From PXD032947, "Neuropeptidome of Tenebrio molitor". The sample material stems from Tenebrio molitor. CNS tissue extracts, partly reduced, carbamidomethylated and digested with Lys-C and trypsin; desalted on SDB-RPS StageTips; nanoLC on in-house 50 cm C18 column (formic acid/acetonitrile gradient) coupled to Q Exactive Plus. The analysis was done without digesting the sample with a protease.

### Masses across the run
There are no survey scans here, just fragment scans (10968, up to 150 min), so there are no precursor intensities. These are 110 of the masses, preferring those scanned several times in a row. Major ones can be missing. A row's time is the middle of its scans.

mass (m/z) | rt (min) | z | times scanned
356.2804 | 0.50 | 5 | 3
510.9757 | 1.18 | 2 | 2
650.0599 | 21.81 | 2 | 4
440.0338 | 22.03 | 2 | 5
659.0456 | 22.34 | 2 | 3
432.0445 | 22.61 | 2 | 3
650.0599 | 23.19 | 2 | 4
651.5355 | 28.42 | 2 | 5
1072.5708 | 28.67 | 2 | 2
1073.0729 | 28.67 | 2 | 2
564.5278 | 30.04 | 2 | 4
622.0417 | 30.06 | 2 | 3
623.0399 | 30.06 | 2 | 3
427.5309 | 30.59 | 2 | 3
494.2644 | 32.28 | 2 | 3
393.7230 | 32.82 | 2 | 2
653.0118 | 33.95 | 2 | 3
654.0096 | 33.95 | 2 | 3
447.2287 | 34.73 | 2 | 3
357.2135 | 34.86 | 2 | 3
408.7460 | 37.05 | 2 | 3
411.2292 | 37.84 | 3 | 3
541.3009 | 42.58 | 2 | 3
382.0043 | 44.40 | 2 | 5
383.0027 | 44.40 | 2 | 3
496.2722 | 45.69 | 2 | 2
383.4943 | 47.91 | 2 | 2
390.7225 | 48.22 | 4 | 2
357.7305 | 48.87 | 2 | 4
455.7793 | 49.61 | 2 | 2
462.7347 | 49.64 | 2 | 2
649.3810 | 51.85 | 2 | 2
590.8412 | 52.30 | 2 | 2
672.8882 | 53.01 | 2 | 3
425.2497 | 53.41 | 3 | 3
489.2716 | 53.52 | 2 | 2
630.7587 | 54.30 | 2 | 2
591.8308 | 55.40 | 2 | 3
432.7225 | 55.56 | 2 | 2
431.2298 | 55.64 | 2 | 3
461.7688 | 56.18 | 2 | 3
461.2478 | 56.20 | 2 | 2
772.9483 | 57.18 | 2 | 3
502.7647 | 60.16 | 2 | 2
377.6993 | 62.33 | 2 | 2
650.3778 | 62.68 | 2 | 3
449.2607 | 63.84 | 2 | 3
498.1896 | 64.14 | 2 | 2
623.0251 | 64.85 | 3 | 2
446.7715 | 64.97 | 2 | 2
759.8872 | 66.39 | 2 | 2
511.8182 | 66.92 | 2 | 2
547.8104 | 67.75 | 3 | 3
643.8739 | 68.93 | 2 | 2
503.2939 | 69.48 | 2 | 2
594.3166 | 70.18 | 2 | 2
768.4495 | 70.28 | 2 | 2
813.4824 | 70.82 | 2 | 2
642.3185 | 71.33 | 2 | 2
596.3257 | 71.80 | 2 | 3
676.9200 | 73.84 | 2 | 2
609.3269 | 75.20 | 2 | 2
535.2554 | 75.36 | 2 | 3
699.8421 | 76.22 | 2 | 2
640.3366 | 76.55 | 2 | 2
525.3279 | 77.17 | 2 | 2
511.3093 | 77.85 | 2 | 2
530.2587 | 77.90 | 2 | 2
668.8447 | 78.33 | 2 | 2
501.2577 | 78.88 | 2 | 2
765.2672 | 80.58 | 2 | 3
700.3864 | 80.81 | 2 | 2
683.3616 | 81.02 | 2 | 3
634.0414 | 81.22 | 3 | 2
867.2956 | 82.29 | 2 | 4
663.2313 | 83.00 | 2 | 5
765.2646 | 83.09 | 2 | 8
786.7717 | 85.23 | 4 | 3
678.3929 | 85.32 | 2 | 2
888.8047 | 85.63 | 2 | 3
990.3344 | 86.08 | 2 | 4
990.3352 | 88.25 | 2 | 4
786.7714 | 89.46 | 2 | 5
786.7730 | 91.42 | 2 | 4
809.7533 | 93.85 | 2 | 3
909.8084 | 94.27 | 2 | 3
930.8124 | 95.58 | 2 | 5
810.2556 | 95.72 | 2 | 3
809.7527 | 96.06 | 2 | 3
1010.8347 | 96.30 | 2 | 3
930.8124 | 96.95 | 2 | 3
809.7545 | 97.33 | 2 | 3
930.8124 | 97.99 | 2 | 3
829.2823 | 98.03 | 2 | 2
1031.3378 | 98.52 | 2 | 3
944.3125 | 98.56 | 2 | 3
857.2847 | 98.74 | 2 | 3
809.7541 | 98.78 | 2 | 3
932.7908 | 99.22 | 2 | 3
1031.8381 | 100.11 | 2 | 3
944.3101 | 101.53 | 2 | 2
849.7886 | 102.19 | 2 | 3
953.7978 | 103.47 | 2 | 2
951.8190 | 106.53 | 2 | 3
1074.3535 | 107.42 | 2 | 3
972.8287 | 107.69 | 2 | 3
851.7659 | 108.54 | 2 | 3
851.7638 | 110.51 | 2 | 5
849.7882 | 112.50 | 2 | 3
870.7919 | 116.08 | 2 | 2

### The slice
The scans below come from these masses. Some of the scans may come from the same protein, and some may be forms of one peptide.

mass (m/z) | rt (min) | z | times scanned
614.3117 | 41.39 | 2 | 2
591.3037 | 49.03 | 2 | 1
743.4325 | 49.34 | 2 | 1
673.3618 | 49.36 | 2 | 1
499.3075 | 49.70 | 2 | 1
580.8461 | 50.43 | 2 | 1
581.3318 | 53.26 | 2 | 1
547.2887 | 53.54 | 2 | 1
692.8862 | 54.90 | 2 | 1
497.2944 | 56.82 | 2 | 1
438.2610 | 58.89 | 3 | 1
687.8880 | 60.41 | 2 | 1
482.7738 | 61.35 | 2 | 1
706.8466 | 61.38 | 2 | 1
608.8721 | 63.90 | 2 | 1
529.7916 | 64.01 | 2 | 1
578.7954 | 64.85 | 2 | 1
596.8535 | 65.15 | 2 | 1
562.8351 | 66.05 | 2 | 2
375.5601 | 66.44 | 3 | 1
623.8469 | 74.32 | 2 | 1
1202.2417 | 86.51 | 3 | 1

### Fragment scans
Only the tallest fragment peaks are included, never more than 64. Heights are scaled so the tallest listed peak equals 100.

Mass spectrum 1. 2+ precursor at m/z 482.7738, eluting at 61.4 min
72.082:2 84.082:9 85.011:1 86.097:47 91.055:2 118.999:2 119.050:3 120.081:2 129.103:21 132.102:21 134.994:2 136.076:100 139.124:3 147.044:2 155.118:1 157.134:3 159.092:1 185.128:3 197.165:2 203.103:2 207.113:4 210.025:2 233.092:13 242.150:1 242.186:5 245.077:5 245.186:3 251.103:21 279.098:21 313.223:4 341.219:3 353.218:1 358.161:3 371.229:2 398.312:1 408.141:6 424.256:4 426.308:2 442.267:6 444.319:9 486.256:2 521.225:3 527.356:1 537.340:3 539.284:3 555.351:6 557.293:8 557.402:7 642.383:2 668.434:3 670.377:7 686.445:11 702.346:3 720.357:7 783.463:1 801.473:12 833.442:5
Peak annotations: {"y1 +L": 132.102, "y2 +L": 245.186, "y4 +KA": 444.319, "y5 +I": 557.402, "y6 +E": 686.445, "y7 +D": 801.473, "b2 +YD": 279.098, "b3 +E": 408.141, "b4 +I": 521.225, "b6 +KA": 720.357, "b7 +L": 833.442, "y4-H2O": 426.308, "y6-H2O": 668.434, "y7-H2O": 783.463, "b6-H2O": 702.346, "a2": 251.103, "internal AL-CO": 157.134, "internal AL": 185.128, "internal IK": 242.186, "internal DE": 245.077, "internal IKA": 313.223, "internal EIK-H2O": 353.218, "internal DEI": 358.161, "internal EIK": 371.229, "internal EIKA": 442.267, "internal DEIK": 486.256, "immonium K-NH3": 84.082, "immonium L/I": 86.097, "immonium Y": 136.076}
Potential peptides:
#1 YDEIKALL | 0.99
Source protein: ADP/ATP translocase (GEV33_005162, A0A8J6LCU7)

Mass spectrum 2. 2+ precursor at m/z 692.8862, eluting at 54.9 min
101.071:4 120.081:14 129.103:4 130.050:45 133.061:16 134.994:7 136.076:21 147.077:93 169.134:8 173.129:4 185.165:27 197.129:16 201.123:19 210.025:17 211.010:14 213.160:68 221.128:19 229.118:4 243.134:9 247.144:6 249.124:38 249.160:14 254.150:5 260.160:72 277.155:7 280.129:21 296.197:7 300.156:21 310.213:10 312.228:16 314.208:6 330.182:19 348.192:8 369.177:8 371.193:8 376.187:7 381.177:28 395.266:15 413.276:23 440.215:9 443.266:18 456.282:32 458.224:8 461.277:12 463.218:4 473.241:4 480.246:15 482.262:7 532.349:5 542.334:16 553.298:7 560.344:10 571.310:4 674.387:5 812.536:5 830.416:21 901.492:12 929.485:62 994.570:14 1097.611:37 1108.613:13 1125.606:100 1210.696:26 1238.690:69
Peak annotations: {"y1 +Q": 147.077, "y2 +L": 260.160, "y4 +PV": 456.282, "y9": 994.570, "y10 +N": 1108.613, "b2 +YL": 277.155, "b7": 830.416, "b8 +V": 929.485, "b10 +PV": 1125.606, "b11 +L": 1238.690, "y1-NH3": 130.050, "y2-NH3": 243.134, "a2": 249.160, "a8": 901.492, "a10": 1097.611, "a11": 1210.696, "internal VP-CO": 169.134, "internal VL-CO": 185.165, "internal VP": 197.129, "internal EV-CO": 201.123, "internal VL": 213.160, "internal EV": 229.118, "internal VPV": 296.197, "internal PVL": 310.213, "immonium Q": 101.071, "immonium Y": 136.076}
Potential peptides:
#1 YLNPRGEVPVLQ | 0.99
Source protein: Glutathione S-transferase (GSTu2, A0A077D023)

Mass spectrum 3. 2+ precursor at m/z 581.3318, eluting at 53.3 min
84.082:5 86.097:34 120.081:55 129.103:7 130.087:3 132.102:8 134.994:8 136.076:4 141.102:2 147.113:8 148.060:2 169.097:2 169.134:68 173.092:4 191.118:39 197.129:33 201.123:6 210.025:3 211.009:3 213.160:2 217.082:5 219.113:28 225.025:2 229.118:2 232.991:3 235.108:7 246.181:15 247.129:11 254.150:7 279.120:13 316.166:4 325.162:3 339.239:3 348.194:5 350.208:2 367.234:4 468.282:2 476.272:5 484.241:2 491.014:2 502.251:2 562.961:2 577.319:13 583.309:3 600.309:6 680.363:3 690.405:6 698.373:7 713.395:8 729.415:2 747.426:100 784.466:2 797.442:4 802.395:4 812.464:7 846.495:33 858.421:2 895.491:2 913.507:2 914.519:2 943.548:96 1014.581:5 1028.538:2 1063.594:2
Peak annotations: {"y1 +K": 147.113, "y2 +V": 246.181, "y4 +TE": 476.272, "y5 +T": 577.319, "y6 +L": 690.405, "y7 +G": 747.426, "y8 +V": 846.495, "y9 +P": 943.548, "y10 +A": 1014.581, "b2 +FA": 219.113, "b3 +P": 316.166, "y1-H2O": 129.103, "y1-NH3": 130.087, "y7-H2O": 729.415, "a2": 191.118, "internal AP-CO": 141.102, "internal AP": 169.097, "internal PV-CO": 169.134, "internal PV": 197.129, "internal EV-CO": 201.123, "internal EV": 229.118, "internal PVG": 254.150, "internal PVGL": 367.234, "internal PVGLT": 468.282, "immonium K-NH3": 84.082, "immonium L/I": 86.097, "immonium F": 120.081}
Potential peptides:
#1 FAPVGLTTEVK | 0.99
Source protein: Elongation factor 1-alpha (GEV33_007756, A0A8J6LAR4)

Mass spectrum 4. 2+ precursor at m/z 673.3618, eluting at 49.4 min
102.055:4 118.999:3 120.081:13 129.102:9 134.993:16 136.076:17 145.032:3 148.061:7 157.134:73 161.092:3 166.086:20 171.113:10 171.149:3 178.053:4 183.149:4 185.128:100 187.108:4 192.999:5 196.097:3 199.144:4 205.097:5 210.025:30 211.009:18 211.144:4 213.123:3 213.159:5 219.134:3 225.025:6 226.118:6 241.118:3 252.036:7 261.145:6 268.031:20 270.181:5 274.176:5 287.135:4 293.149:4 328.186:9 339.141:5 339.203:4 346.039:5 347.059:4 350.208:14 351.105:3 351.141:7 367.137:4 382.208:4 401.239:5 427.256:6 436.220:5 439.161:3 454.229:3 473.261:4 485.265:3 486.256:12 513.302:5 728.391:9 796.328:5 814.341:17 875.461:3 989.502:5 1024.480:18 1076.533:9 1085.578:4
Peak annotations: {"y1 +E": 148.061, "y2 +I": 261.145, "y4 +PQ": 486.256, "y6 +NK": 728.391, "y7 +F": 875.461, "y8 +N": 989.502, "y9 +S": 1076.533, "b2 +IG": 171.113, "b3 +V": 270.181, "b10": 1085.578, "b4-H2O": 339.203, "b5-NH3": 454.229, "immonium E": 102.055, "immonium F": 120.081}
Potential peptides:
#1 IGVSNFNKPQIE | 0.90
Source protein: NADP-dependent oxidoreductase domain-containing protein (GEV33_014433, A0A8J6L751)

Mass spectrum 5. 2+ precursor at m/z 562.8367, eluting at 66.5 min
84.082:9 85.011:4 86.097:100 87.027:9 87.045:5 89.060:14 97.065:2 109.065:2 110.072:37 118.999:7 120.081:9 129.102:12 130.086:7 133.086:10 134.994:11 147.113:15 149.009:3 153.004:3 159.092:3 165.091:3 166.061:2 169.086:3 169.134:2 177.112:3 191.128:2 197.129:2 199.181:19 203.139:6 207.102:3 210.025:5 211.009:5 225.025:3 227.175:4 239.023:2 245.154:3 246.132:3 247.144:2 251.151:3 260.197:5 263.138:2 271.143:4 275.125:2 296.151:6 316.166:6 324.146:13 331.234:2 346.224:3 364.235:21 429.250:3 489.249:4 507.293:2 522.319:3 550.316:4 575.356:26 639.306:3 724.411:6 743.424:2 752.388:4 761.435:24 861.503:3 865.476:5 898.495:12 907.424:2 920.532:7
Peak annotations: {"y1 +K": 147.113, "y2 +L": 260.197, "y3 +A": 331.234, "y5 +PF": 575.356, "y6 +W": 761.435, "y7 +H": 898.495, "b2 +LI": 227.175, "b3 +H": 364.235, "b4 +W": 550.316, "b7 +PFA": 865.476, "y1-H2O": 129.102, "y1-NH3": 130.086, "b3-H2O": 346.224, "a2": 199.181, "a4": 522.319, "internal IH": 251.151, "internal HW-CO": 296.151, "internal PFA": 316.166, "internal HW": 324.146, "internal PFAL": 429.250, "immonium K-NH3": 84.082, "immonium L/I": 86.097, "immonium H": 110.072, "immonium F": 120.081, "immonium W": 159.092}
Potential peptides:
#1 LIHWPFALK | 0.99
Source protein: NADP-dependent oxidoreductase domain-containing protein (GEV33_014433, A0A8J6L751)

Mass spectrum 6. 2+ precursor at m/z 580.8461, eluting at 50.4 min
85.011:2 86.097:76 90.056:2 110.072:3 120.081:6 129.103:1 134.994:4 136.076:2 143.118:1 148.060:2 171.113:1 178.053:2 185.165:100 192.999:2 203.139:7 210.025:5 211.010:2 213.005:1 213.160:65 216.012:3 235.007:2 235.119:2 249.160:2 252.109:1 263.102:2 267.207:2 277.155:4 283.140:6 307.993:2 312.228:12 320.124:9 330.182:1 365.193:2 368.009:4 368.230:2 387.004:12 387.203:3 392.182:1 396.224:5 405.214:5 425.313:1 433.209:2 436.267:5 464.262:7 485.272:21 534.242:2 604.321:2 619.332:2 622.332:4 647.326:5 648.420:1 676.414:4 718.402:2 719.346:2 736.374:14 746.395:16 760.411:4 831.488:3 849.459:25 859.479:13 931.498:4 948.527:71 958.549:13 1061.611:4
Peak annotations: {"y1 +A": 90.056, "y2 +I": 203.139, "y5 +PGQ": 485.272, "y6 +H": 622.332, "y7 +N": 736.374, "y8 +L": 849.459, "y9 +V": 948.527, "y10 +I": 1061.611, "b2 +VI": 213.160, "b3 +V": 312.228, "b4 +L": 425.313, "b6 +NH": 676.414, "b9 +PGQ": 958.549, "y7-NH3": 719.346, "y9-NH3": 931.498, "a2": 185.165, "a6": 648.420, "internal HP": 235.119, "internal NH": 252.109, "internal PGQ": 283.140, "internal LNH": 365.193, "internal PGQI": 396.224, "internal VLNH": 464.262, "immonium L/I": 86.097, "immonium H": 110.072}
Potential peptides:
#1 VIVLNHPGQIA | 0.99
Source protein: Elongation factor 1-alpha (GEV33_007756, A0A8J6LAR4)

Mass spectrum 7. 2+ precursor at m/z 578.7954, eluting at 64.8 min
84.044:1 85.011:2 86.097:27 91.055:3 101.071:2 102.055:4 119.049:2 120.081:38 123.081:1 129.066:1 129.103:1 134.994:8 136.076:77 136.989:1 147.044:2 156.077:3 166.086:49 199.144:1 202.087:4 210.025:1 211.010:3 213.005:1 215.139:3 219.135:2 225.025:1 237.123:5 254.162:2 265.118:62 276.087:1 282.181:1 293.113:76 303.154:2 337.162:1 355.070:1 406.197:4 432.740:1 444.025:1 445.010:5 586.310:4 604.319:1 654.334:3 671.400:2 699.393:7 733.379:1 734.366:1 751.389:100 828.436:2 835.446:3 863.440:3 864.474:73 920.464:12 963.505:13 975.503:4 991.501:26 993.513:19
Peak annotations: {"y1 +F": 166.086, "y2 +A": 237.123, "y6": 654.334, "y7 +P": 751.389, "y8 +L": 864.474, "y8^2": 432.740, "y9 +E": 993.513, "b2 +YE": 293.113, "b3 +L": 406.197, "b7": 863.440, "b8 +G": 920.464, "b9 +A": 991.501, "y7-NH3": 734.366, "y9-H2O": 975.503, "a2": 265.118, "a7": 835.446, "a9": 963.505, "internal GA-CO": 101.071, "internal GA": 129.066, "internal PR": 254.162, "internal PRGFGA": 586.310, "immonium E-H2O": 84.044, "immonium L/I": 86.097, "immonium E": 102.055, "immonium F": 120.081, "immonium Y": 136.076}
Potential peptides:
#1 YELPRGFGAF | 0.99
Source protein: Disease resistance R13L4/SHOC-2-like LRR domain-containing protein (GEV33_013508, A0A8J6H8D7)

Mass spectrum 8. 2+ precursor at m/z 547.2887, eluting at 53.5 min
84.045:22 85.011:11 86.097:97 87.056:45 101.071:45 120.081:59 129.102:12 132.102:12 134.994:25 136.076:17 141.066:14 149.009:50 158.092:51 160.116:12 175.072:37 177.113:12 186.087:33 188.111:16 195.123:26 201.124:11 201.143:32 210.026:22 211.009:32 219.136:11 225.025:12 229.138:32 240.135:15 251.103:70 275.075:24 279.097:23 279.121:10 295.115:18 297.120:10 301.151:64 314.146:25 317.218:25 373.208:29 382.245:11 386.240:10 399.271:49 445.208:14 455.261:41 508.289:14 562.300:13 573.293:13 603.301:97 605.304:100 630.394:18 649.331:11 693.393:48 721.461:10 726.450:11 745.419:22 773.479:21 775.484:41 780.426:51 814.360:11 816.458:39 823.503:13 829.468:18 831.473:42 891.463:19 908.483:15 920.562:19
Peak annotations: {"y1 +L": 132.102, "y3 +HL": 382.245, "y6 +PVD": 693.393, "y7 +S": 780.426, "y8 +Q": 908.483, "b2 +NA": 186.087, "b3 +Q": 314.146, "y8-NH3": 891.463, "b3-NH3": 297.120, "a1": 87.056, "a2": 158.092, "internal PVDHL": 562.300, "immonium Q-NH3": 84.045, "immonium L/I": 86.097, "immonium Q": 101.071}
Potential peptides:
#1 NAQSPVDHLL | 0.99
Source protein: Enoyl reductase (ER) domain-containing protein (GEV33_014167, A0A8J6H7D6)

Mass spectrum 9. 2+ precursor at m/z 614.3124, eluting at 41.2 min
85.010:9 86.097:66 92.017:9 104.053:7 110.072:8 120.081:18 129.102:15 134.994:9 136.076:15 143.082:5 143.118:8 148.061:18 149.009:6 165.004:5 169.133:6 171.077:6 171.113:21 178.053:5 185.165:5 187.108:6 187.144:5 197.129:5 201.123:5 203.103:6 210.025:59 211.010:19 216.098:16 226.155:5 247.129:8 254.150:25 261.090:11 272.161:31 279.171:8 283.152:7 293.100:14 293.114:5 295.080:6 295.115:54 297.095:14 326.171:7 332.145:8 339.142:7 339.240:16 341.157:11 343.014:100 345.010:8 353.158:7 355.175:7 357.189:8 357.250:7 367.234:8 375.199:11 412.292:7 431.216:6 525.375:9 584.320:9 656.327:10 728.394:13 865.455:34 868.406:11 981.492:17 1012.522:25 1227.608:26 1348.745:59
Peak annotations: {"y1 +E": 148.061, "y2 +V": 247.129, "y6": 728.394, "y7 +H": 865.455, "y8 +F": 1012.522, "b2 +NT": 216.098, "b5 +FHR": 656.327, "b7 +PD": 868.406, "b8 +L": 981.492, "precursor": 1227.608, "internal PDL": 326.171, "immonium L/I": 86.097, "immonium H": 110.072, "immonium F": 120.081}
Potential peptides:
#1 NTFHRPDLVE | 0.99
Source protein: NADP-dependent oxidoreductase domain-containing protein (GEV33_014433, A0A8J6L751)

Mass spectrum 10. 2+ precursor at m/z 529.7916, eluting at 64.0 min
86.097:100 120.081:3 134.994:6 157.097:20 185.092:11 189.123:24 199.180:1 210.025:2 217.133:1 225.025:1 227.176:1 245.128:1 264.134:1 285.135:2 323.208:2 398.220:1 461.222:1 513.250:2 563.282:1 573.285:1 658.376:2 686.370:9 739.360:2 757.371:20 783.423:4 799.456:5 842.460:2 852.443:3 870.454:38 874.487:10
Peak annotations: {"y2 +LG": 189.123, "y8": 874.487, "b2 +SP": 185.092, "b5 +PKC": 513.250, "b7 +PF": 757.371, "b8 +I": 870.454, "b3-H2O": 264.134, "b7-H2O": 739.360, "b8-H2O": 852.443, "a2": 157.097, "a8": 842.460, "internal IL-CO": 199.180, "internal PF-CO": 217.133, "internal IL": 227.176, "internal PF": 245.128, "internal PPK": 323.208, "internal CPFI": 461.222, "internal PKCPF": 573.285, "internal PKCPFI": 686.370, "immonium L/I": 86.097, "immonium F": 120.081}
Potential peptides:
#1 SPPKCPFILG | 0.90
Source protein: Enoyl reductase (ER) domain-containing protein (GEV33_014167, A0A8J6H7D6)

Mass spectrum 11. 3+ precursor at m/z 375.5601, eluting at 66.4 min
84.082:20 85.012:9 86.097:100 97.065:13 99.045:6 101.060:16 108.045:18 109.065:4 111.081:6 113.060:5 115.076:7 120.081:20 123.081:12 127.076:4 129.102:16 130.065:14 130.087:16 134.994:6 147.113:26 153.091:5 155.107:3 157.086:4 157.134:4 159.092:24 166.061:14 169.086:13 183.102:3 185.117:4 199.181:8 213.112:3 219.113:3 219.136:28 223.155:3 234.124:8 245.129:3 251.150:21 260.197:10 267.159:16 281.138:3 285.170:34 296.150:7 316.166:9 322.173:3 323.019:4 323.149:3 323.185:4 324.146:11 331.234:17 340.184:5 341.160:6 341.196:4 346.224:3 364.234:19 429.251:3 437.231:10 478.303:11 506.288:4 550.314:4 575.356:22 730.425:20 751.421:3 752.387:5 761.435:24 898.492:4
The same neutral mass as scan 5, at another charge and at about the same time. The peaks in common include scan 5's b3, b4, y1, y2, y3, y5, y6 and y7.
Peak annotations: {"y1 +K": 147.113, "y2 +L": 260.197, "y3 +A": 331.234, "y4 +F": 478.303, "y5 +P": 575.356, "y6 +W": 761.435, "y7 +H": 898.492, "y8^2 +I": 506.288, "b3 +LIH": 364.234, "b4 +W": 550.314, "y1-H2O": 129.102, "y1-NH3": 130.087, "b3-H2O": 346.224, "a2": 199.181, "internal FA": 219.113, "internal IH-CO": 223.155, "internal PF": 245.129, "internal IH": 251.150, "internal HW-CO": 296.150, "internal PFA": 316.166, "internal HW": 324.146, "internal PFAL": 429.251, "internal IHW": 437.231, "immonium K-NH3": 84.082, "immonium L/I": 86.097, "immonium F": 120.081, "immonium W": 159.092}
Potential peptides:
#1 LIHWPFALK | 0.99
Source protein: NADP-dependent oxidoreductase domain-containing protein (GEV33_014433, A0A8J6L751)

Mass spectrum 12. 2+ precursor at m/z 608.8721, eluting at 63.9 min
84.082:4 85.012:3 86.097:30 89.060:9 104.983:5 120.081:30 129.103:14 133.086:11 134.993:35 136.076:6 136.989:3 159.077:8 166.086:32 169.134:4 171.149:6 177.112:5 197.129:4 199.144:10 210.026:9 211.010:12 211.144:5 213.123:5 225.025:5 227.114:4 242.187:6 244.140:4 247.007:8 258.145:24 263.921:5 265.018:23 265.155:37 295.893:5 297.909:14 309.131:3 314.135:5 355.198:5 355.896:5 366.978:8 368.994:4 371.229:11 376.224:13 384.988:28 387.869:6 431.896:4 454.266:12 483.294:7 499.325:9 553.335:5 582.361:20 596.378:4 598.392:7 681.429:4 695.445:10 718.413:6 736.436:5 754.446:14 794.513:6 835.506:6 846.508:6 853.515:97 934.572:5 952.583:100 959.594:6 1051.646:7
Peak annotations: {"y1 +F": 166.086, "y2 +V": 265.155, "y7": 718.413, "y8 +K": 846.508, "y9 +L": 959.594, "b2 +TG": 159.077, "b3 +V": 258.145, "b4 +L": 371.229, "b5 +K": 499.325, "b6 +P": 596.378, "b8 +GT": 754.446, "b9 +V": 853.515, "b10 +V": 952.583, "b11 +V": 1051.646, "b8-H2O": 736.436, "b9-H2O": 835.506, "b10-H2O": 934.572, "internal VV-CO": 171.149, "internal VV": 199.144, "internal LK": 242.187, "internal PGTV": 355.198, "internal PGTVV": 454.266, "internal PGTVVV": 553.335, "immonium K-NH3": 84.082, "immonium L/I": 86.097, "immonium F": 120.081}
Potential peptides:
#1 TGVLKPGTVVVF | 0.99
Source protein: a variant or close relative of Elongation factor 1-alpha (GEV33_007756, A0A8J6LAR4)

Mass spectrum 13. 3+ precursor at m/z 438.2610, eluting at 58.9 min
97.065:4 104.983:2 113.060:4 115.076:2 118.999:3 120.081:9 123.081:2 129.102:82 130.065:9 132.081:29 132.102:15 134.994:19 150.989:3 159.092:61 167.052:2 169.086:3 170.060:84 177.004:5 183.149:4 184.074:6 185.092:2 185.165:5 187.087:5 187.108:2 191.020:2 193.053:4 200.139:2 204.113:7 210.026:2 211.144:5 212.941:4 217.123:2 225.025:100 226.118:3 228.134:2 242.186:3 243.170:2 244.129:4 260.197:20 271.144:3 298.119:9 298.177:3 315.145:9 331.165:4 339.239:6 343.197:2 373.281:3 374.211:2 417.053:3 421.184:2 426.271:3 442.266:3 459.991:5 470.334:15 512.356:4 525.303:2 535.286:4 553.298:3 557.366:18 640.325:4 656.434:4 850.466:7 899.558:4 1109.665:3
Peak annotations: {"y1 +L": 132.102, "y2 +K": 260.197, "y3 +L": 373.281, "y4 +P": 470.334, "y5 +S": 557.366, "y6 +V": 656.434, "y8 +DK": 899.558, "b2 +WQ": 315.145, "y2-H2O": 242.186, "y2-NH3": 243.170, "y10-NH3": 1109.665, "b2-NH3": 298.119, "internal SPL": 298.177, "internal PLK": 339.239, "internal VDK": 343.197, "internal SPLK": 426.271, "internal VDKV": 442.266, "immonium W": 159.092}
Potential peptides:
#1 WQVDKVSPLKL | 0.99
Source protein: Enoyl reductase (ER) domain-containing protein (GEV33_014167, A0A8J6H7D6)

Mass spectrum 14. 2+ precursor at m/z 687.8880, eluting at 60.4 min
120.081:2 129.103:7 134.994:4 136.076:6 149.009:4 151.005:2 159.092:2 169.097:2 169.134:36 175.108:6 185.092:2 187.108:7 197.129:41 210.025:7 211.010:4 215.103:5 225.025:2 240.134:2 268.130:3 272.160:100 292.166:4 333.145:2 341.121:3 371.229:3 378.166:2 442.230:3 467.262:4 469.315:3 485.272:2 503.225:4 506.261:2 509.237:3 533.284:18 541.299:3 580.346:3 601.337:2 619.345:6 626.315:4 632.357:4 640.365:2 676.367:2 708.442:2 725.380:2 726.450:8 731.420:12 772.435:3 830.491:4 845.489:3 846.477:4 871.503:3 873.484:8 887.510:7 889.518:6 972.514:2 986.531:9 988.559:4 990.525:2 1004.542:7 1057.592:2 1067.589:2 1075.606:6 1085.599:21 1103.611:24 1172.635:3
Peak annotations: {"y2 +VG": 175.108, "y3 +P": 272.160, "y4 +V": 371.229, "b2 +DV": 215.103, "b3 +Y": 378.166, "b4 +K": 506.261, "b5 +I": 619.345, "b6 +G": 676.367, "b8 +GI": 846.477, "b10 +GT": 1004.542, "b11 +V": 1103.611, "b5-H2O": 601.337, "b10-H2O": 986.531, "b11-H2O": 1085.599, "a2": 187.108, "internal VP-CO": 169.134, "internal VP": 197.129, "internal YK": 292.166, "immonium Y": 136.076}
Potential peptides:
#1 DVYKIGGIGTVPVG | 0.99
Source protein: Elongation factor 1-alpha (GEV33_007756, A0A8J6LAR4)

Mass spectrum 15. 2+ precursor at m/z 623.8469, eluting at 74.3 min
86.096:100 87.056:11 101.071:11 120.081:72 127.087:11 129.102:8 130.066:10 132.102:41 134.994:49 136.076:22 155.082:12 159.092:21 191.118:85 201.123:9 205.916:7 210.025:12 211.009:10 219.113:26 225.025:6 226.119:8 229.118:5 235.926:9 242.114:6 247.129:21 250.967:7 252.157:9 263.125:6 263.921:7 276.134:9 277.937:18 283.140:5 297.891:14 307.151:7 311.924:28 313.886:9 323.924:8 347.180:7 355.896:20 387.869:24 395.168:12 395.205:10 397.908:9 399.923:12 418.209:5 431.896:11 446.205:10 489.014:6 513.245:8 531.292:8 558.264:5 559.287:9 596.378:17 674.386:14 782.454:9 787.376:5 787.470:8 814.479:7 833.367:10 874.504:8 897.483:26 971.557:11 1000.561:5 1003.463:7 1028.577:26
Peak annotations: {"y1 +L": 132.102, "y2 +D": 247.129, "y5 +KIW": 674.386, "y6 +I": 787.470, "y7 +S": 874.504, "y8 +P": 971.557, "y9 +G": 1028.577, "b2 +AF": 219.113, "b3 +G": 276.134, "b8": 814.479, "b9 +W": 1000.561, "y2-H2O": 229.118, "a2": 191.118, "internal GP-CO": 127.087, "internal GP": 155.082, "internal SI": 201.123, "internal GPS": 242.114, "immonium L/I": 86.096, "immonium F": 120.081, "immonium W": 159.092}
Potential peptides:
#1 AFGPSIKIWDL | 0.99
Source protein: Small ribosomal subunit protein RACK1 (GEV33_011637, A0A8J6HB40)

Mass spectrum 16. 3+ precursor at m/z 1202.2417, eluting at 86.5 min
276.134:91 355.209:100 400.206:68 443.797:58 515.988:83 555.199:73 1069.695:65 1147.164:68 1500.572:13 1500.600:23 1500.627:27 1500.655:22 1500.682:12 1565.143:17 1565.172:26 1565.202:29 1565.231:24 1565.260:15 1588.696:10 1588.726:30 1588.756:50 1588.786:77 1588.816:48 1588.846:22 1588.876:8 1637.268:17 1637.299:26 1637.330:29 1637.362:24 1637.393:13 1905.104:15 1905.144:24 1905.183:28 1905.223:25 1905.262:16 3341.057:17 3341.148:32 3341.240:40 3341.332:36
Peak annotations: no assignments
Potential peptides: not identified

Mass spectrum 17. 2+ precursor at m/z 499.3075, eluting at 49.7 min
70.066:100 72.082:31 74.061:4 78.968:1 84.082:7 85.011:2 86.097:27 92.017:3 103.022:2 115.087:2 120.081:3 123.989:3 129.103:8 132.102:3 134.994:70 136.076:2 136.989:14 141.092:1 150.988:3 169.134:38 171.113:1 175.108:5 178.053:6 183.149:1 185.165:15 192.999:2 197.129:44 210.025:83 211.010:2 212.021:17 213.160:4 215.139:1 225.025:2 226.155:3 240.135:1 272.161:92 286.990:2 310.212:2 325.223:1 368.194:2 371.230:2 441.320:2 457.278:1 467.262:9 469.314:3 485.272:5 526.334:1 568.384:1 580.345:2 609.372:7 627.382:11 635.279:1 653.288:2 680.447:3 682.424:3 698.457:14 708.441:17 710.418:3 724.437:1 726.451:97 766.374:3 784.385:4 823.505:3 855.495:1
Against scan 14, the neutral mass is about 377.16 Da lighter. Recurring here: that scan's y2, y3 and y4. Shifted by that mass: that scan's b8 to 469.314 (b5 here), b10 to 627.382 (b7 here), b11 to 726.451 (b8 here).
Peak annotations: {"y2 +VG": 175.108, "y3 +P": 272.161, "y4 +V": 371.230, "b5": 469.314, "b6 +G": 526.334, "b7 +T": 627.382, "b8 +V": 726.451, "b9 +P": 823.505, "b5-H2O^2": 226.155, "b7-H2O": 609.372, "b8-H2O": 708.441, "a5": 441.320, "a8": 698.457, "internal VP-CO": 169.134, "internal IG": 171.113, "internal VP": 197.129, "immonium P": 70.066, "immonium V": 72.082, "immonium T": 74.061, "immonium K-NH3": 84.082, "immonium L/I": 86.097}
Potential peptides:
#1 KIGGIGTVPVG | 0.99
Source protein: Elongation factor 1-alpha (GEV33_007756, A0A8J6LAR4)

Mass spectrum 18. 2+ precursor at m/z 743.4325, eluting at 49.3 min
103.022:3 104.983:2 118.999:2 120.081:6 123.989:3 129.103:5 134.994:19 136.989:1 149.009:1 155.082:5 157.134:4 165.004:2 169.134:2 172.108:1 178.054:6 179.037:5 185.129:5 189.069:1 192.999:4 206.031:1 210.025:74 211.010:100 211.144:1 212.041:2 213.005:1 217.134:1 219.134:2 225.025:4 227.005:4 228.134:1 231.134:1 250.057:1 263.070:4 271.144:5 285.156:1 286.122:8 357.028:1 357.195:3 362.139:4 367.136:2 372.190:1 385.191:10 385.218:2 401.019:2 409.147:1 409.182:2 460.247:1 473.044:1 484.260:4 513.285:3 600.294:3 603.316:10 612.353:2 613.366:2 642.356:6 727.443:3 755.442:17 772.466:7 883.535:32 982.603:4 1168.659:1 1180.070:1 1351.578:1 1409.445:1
Peak annotations: {"y2 +VT": 219.134, "y6": 603.316, "b3 +RVE": 385.218, "b6 +TGV": 642.356, "b7 +L": 755.442, "b8 +K": 883.535, "b11 +PGM": 1168.659, "a7": 727.443}
Potential peptides:
#1 RVETGVLKPGMVVT | 0.90
Source protein: Elongation factor 1-alpha (GEV33_007756, A0A8J6LAR4)

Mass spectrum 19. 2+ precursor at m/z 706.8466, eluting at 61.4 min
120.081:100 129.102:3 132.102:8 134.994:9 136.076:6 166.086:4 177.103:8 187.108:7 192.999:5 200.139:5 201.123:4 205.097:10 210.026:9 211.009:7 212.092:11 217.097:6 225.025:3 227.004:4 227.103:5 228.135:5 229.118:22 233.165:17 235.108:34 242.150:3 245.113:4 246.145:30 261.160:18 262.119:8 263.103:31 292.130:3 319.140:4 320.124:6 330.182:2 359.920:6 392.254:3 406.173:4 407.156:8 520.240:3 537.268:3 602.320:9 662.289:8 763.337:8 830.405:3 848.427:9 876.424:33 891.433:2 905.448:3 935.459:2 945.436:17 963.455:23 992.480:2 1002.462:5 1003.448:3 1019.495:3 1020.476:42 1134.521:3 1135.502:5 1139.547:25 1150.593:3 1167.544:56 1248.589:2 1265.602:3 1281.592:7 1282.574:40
Peak annotations: {"y1 +L": 132.102, "y2 +N": 246.145, "y5 +SGF": 537.268, "y10": 1150.593, "b2 +FD": 263.103, "b5 +ENR": 662.289, "b6 +T": 763.337, "b7 +L": 876.424, "b8 +S": 963.455, "b9 +G": 1020.476, "b10 +F": 1167.544, "b11 +N": 1281.592, "y2-H2O": 228.135, "y2-NH3": 229.118, "y5-NH3": 520.240, "y11-NH3": 1248.589, "b8-H2O": 945.436, "b9-H2O": 1002.462, "b9-NH3": 1003.448, "a2": 235.108, "a7": 848.427, "a8": 935.459, "a9": 992.480, "a10": 1139.547, "internal GF-CO": 177.103, "internal LS": 201.123, "internal GF": 205.097, "internal FN": 262.119, "internal SGF": 292.130, "internal GFN": 319.140, "internal SGFN": 406.173, "immonium F": 120.081}
Potential peptides:
#1 FDENRTLSGFNL | 0.99
Source protein: Enoyl reductase (ER) domain-containing protein (GEV33_014167, A0A8J6H7D6)

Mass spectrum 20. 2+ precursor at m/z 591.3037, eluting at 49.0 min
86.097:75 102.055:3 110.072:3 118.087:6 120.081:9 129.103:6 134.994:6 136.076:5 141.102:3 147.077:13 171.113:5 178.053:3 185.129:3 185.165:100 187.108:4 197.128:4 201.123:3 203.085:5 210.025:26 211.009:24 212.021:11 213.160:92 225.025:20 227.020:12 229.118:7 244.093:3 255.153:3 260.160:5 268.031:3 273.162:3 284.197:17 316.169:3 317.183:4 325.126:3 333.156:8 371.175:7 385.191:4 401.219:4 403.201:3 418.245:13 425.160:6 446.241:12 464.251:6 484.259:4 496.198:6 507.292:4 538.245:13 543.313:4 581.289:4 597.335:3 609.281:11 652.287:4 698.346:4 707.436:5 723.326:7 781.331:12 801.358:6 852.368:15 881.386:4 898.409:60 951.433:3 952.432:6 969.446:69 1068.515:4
Peak annotations: {"y1 +V": 118.087, "y6": 698.346, "y7 +C": 801.358, "y8 +P": 898.409, "y9 +A": 969.446, "y10 +V": 1068.515, "b2 +LV": 213.160, "b3 +A": 284.197, "b5 +PC": 484.259, "y2-H2O": 229.118, "y8-NH3": 881.386, "y9-H2O": 951.433, "a2": 185.165, "internal VA": 171.113, "internal NE": 244.093, "internal VAPC": 371.175, "internal PCSH": 425.160, "internal PCSHI": 538.245, "internal PCSHIN": 652.287, "immonium L/I": 86.097, "immonium E": 102.055, "immonium H": 110.072}
Potential peptides:
#1 LVAPCSHINEV | 0.99
Source protein: 28 kDa desiccation stress protein (Q27013)

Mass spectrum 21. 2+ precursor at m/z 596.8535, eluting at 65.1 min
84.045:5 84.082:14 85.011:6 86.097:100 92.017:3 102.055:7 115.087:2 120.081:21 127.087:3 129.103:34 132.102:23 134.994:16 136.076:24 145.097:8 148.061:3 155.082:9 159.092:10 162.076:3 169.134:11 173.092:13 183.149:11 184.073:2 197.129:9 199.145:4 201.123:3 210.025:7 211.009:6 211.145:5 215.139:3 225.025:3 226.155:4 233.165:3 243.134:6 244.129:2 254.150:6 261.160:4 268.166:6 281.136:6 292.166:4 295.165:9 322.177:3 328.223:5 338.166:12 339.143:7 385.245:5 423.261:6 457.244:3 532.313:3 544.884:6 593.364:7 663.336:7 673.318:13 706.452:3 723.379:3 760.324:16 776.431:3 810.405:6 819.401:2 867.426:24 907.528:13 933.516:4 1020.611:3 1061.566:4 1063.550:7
Peak annotations: {"y1 +L": 132.102, "y2 +Y": 295.165, "y3 +K": 423.261, "y5 +GL": 593.364, "y6 +L": 706.452, "y8 +SN": 907.528, "y9 +L": 1020.611, "b2 +AT": 173.092, "b2-H2O": 155.082, "b3-H2O": 268.166, "a2": 145.097, "immonium K-NH3": 84.082, "immonium L/I": 86.097, "immonium Y": 136.076}
Potential peptides:
#1 ATLSNLGLKYL | 0.99
Source protein: NADP-dependent oxidoreductase domain-containing protein (GEV33_014433, A0A8J6L751)

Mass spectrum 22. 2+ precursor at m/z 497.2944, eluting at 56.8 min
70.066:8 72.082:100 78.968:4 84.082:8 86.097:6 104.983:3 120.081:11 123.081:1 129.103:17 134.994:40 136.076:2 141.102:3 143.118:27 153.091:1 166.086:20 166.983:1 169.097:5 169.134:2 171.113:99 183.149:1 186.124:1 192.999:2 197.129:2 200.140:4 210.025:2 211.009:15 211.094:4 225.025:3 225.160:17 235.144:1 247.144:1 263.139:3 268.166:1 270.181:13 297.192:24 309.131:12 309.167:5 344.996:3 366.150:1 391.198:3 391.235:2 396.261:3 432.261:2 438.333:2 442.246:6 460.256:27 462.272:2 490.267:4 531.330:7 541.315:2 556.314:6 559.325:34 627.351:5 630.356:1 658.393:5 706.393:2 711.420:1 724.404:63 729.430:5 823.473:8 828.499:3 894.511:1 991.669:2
Peak annotations: {"y1 +F": 166.086, "y4 +KYV": 556.314, "y5 +A": 627.351, "y6 +P": 724.404, "y7 +V": 823.473, "y8 +A": 894.511, "b2 +VA": 171.113, "b3 +V": 270.181, "b7": 729.430, "b8 +V": 828.499, "y2-H2O": 247.144, "b7-H2O": 711.420, "a2": 143.118, "internal PA-CO": 141.102, "internal PA": 169.097, "internal VP-CO": 169.134, "internal VP": 197.129, "internal AK": 200.140, "internal YV-CO": 235.144, "internal YV": 263.139, "internal AVP": 268.166, "internal PAK": 297.192, "internal KYV": 391.235, "internal VPAK": 396.261, "internal PAKY": 460.256, "internal AKYV": 462.272, "internal PAKYV": 559.325, "immonium P": 70.066, "immonium V": 72.082, "immonium K-NH3": 84.082, "immonium F": 120.081, "immonium Y": 136.076}
Potential peptides:
#1 VAVPAKYVF | 0.99
Source protein: Enoyl reductase (ER) domain-containing protein (GEV33_014167, A0A8J6H7D6)

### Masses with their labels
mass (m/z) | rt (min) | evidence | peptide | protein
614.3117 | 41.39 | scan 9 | NTFHRPDLVE | NADP-dependent oxidoreductase domain-containing protein (A0A8J6L751)
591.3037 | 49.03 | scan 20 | LVAPCSHINEV | 28 kDa desiccation stress protein (Q27013)
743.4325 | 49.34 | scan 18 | RVETGVLKPGMVVT | Elongation factor 1-alpha (A0A8J6LAR4)
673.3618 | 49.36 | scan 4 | IGVSNFNKPQIE | NADP-dependent oxidoreductase domain-containing protein (A0A8J6L751)
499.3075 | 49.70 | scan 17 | KIGGIGTVPVG | Elongation factor 1-alpha (A0A8J6LAR4)
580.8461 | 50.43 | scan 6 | VIVLNHPGQIA | Elongation factor 1-alpha (A0A8J6LAR4)
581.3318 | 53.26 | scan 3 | FAPVGLTTEVK | Elongation factor 1-alpha (A0A8J6LAR4)
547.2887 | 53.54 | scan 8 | NAQSPVDHLL | Enoyl reductase (ER) domain-containing protein (A0A8J6H7D6)
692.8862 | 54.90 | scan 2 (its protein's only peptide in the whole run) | YLNPRGEVPVLQ | GSTu2 (rests on one peptide)
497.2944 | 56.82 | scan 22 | VAVPAKYVF | Enoyl reductase (ER) domain-containing protein (A0A8J6H7D6)
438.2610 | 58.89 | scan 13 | WQVDKVSPLKL | Enoyl reductase (ER) domain-containing protein (A0A8J6H7D6)
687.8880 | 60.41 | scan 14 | DVYKIGGIGTVPVG | Elongation factor 1-alpha (A0A8J6LAR4)
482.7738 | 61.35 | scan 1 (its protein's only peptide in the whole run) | YDEIKALL | ADP/ATP translocase (A0A8J6LCU7) (rests on one peptide)
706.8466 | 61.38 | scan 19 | FDENRTLSGFNL | Enoyl reductase (ER) domain-containing protein (A0A8J6H7D6)
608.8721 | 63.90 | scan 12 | TGVLKPGTVVVF | a variant or close relative of Elongation factor 1-alpha (A0A8J6LAR4)
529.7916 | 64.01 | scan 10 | SPPKCPFILG | Enoyl reductase (ER) domain-containing protein (A0A8J6H7D6)
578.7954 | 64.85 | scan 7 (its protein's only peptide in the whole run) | YELPRGFGAF | Disease resistance R13L4/SHOC-2-like LRR domain-containing protein (A0A8J6H8D7) (rests on one peptide)
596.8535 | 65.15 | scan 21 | ATLSNLGLKYL | NADP-dependent oxidoreductase domain-containing protein (A0A8J6L751)
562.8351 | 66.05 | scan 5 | LIHWPFALK | NADP-dependent oxidoreductase domain-containing protein (A0A8J6L751)
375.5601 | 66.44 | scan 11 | LIHWPFALK | NADP-dependent oxidoreductase domain-containing protein (A0A8J6L751)
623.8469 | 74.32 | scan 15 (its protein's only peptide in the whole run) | AFGPSIKIWDL | Small ribosomal subunit protein RACK1 (A0A8J6HB40) (rests on one peptide)
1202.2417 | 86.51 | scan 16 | unassigned | -

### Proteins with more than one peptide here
- Scans 3, 6, 12, 14, 17 and 18: 6 peptides of Elongation factor 1-alpha (GEV33_007756, A0A8J6LAR4) or of its close relatives.
- Scans 4, 5, 9, 11 and 21: 4 peptides of NADP-dependent oxidoreductase domain-containing protein (GEV33_014433, A0A8J6L751). These scans cover residues 83-92, 97-107, 111-119 and 456-467 of its 1175 residues.
- Scans 8, 10, 13, 19 and 22: 5 peptides of Enoyl reductase (ER) domain-containing protein (GEV33_014167, A0A8J6H7D6). These scans cover residues 276-285, 321-329, 703-712 and 779-801 of its 928 residues.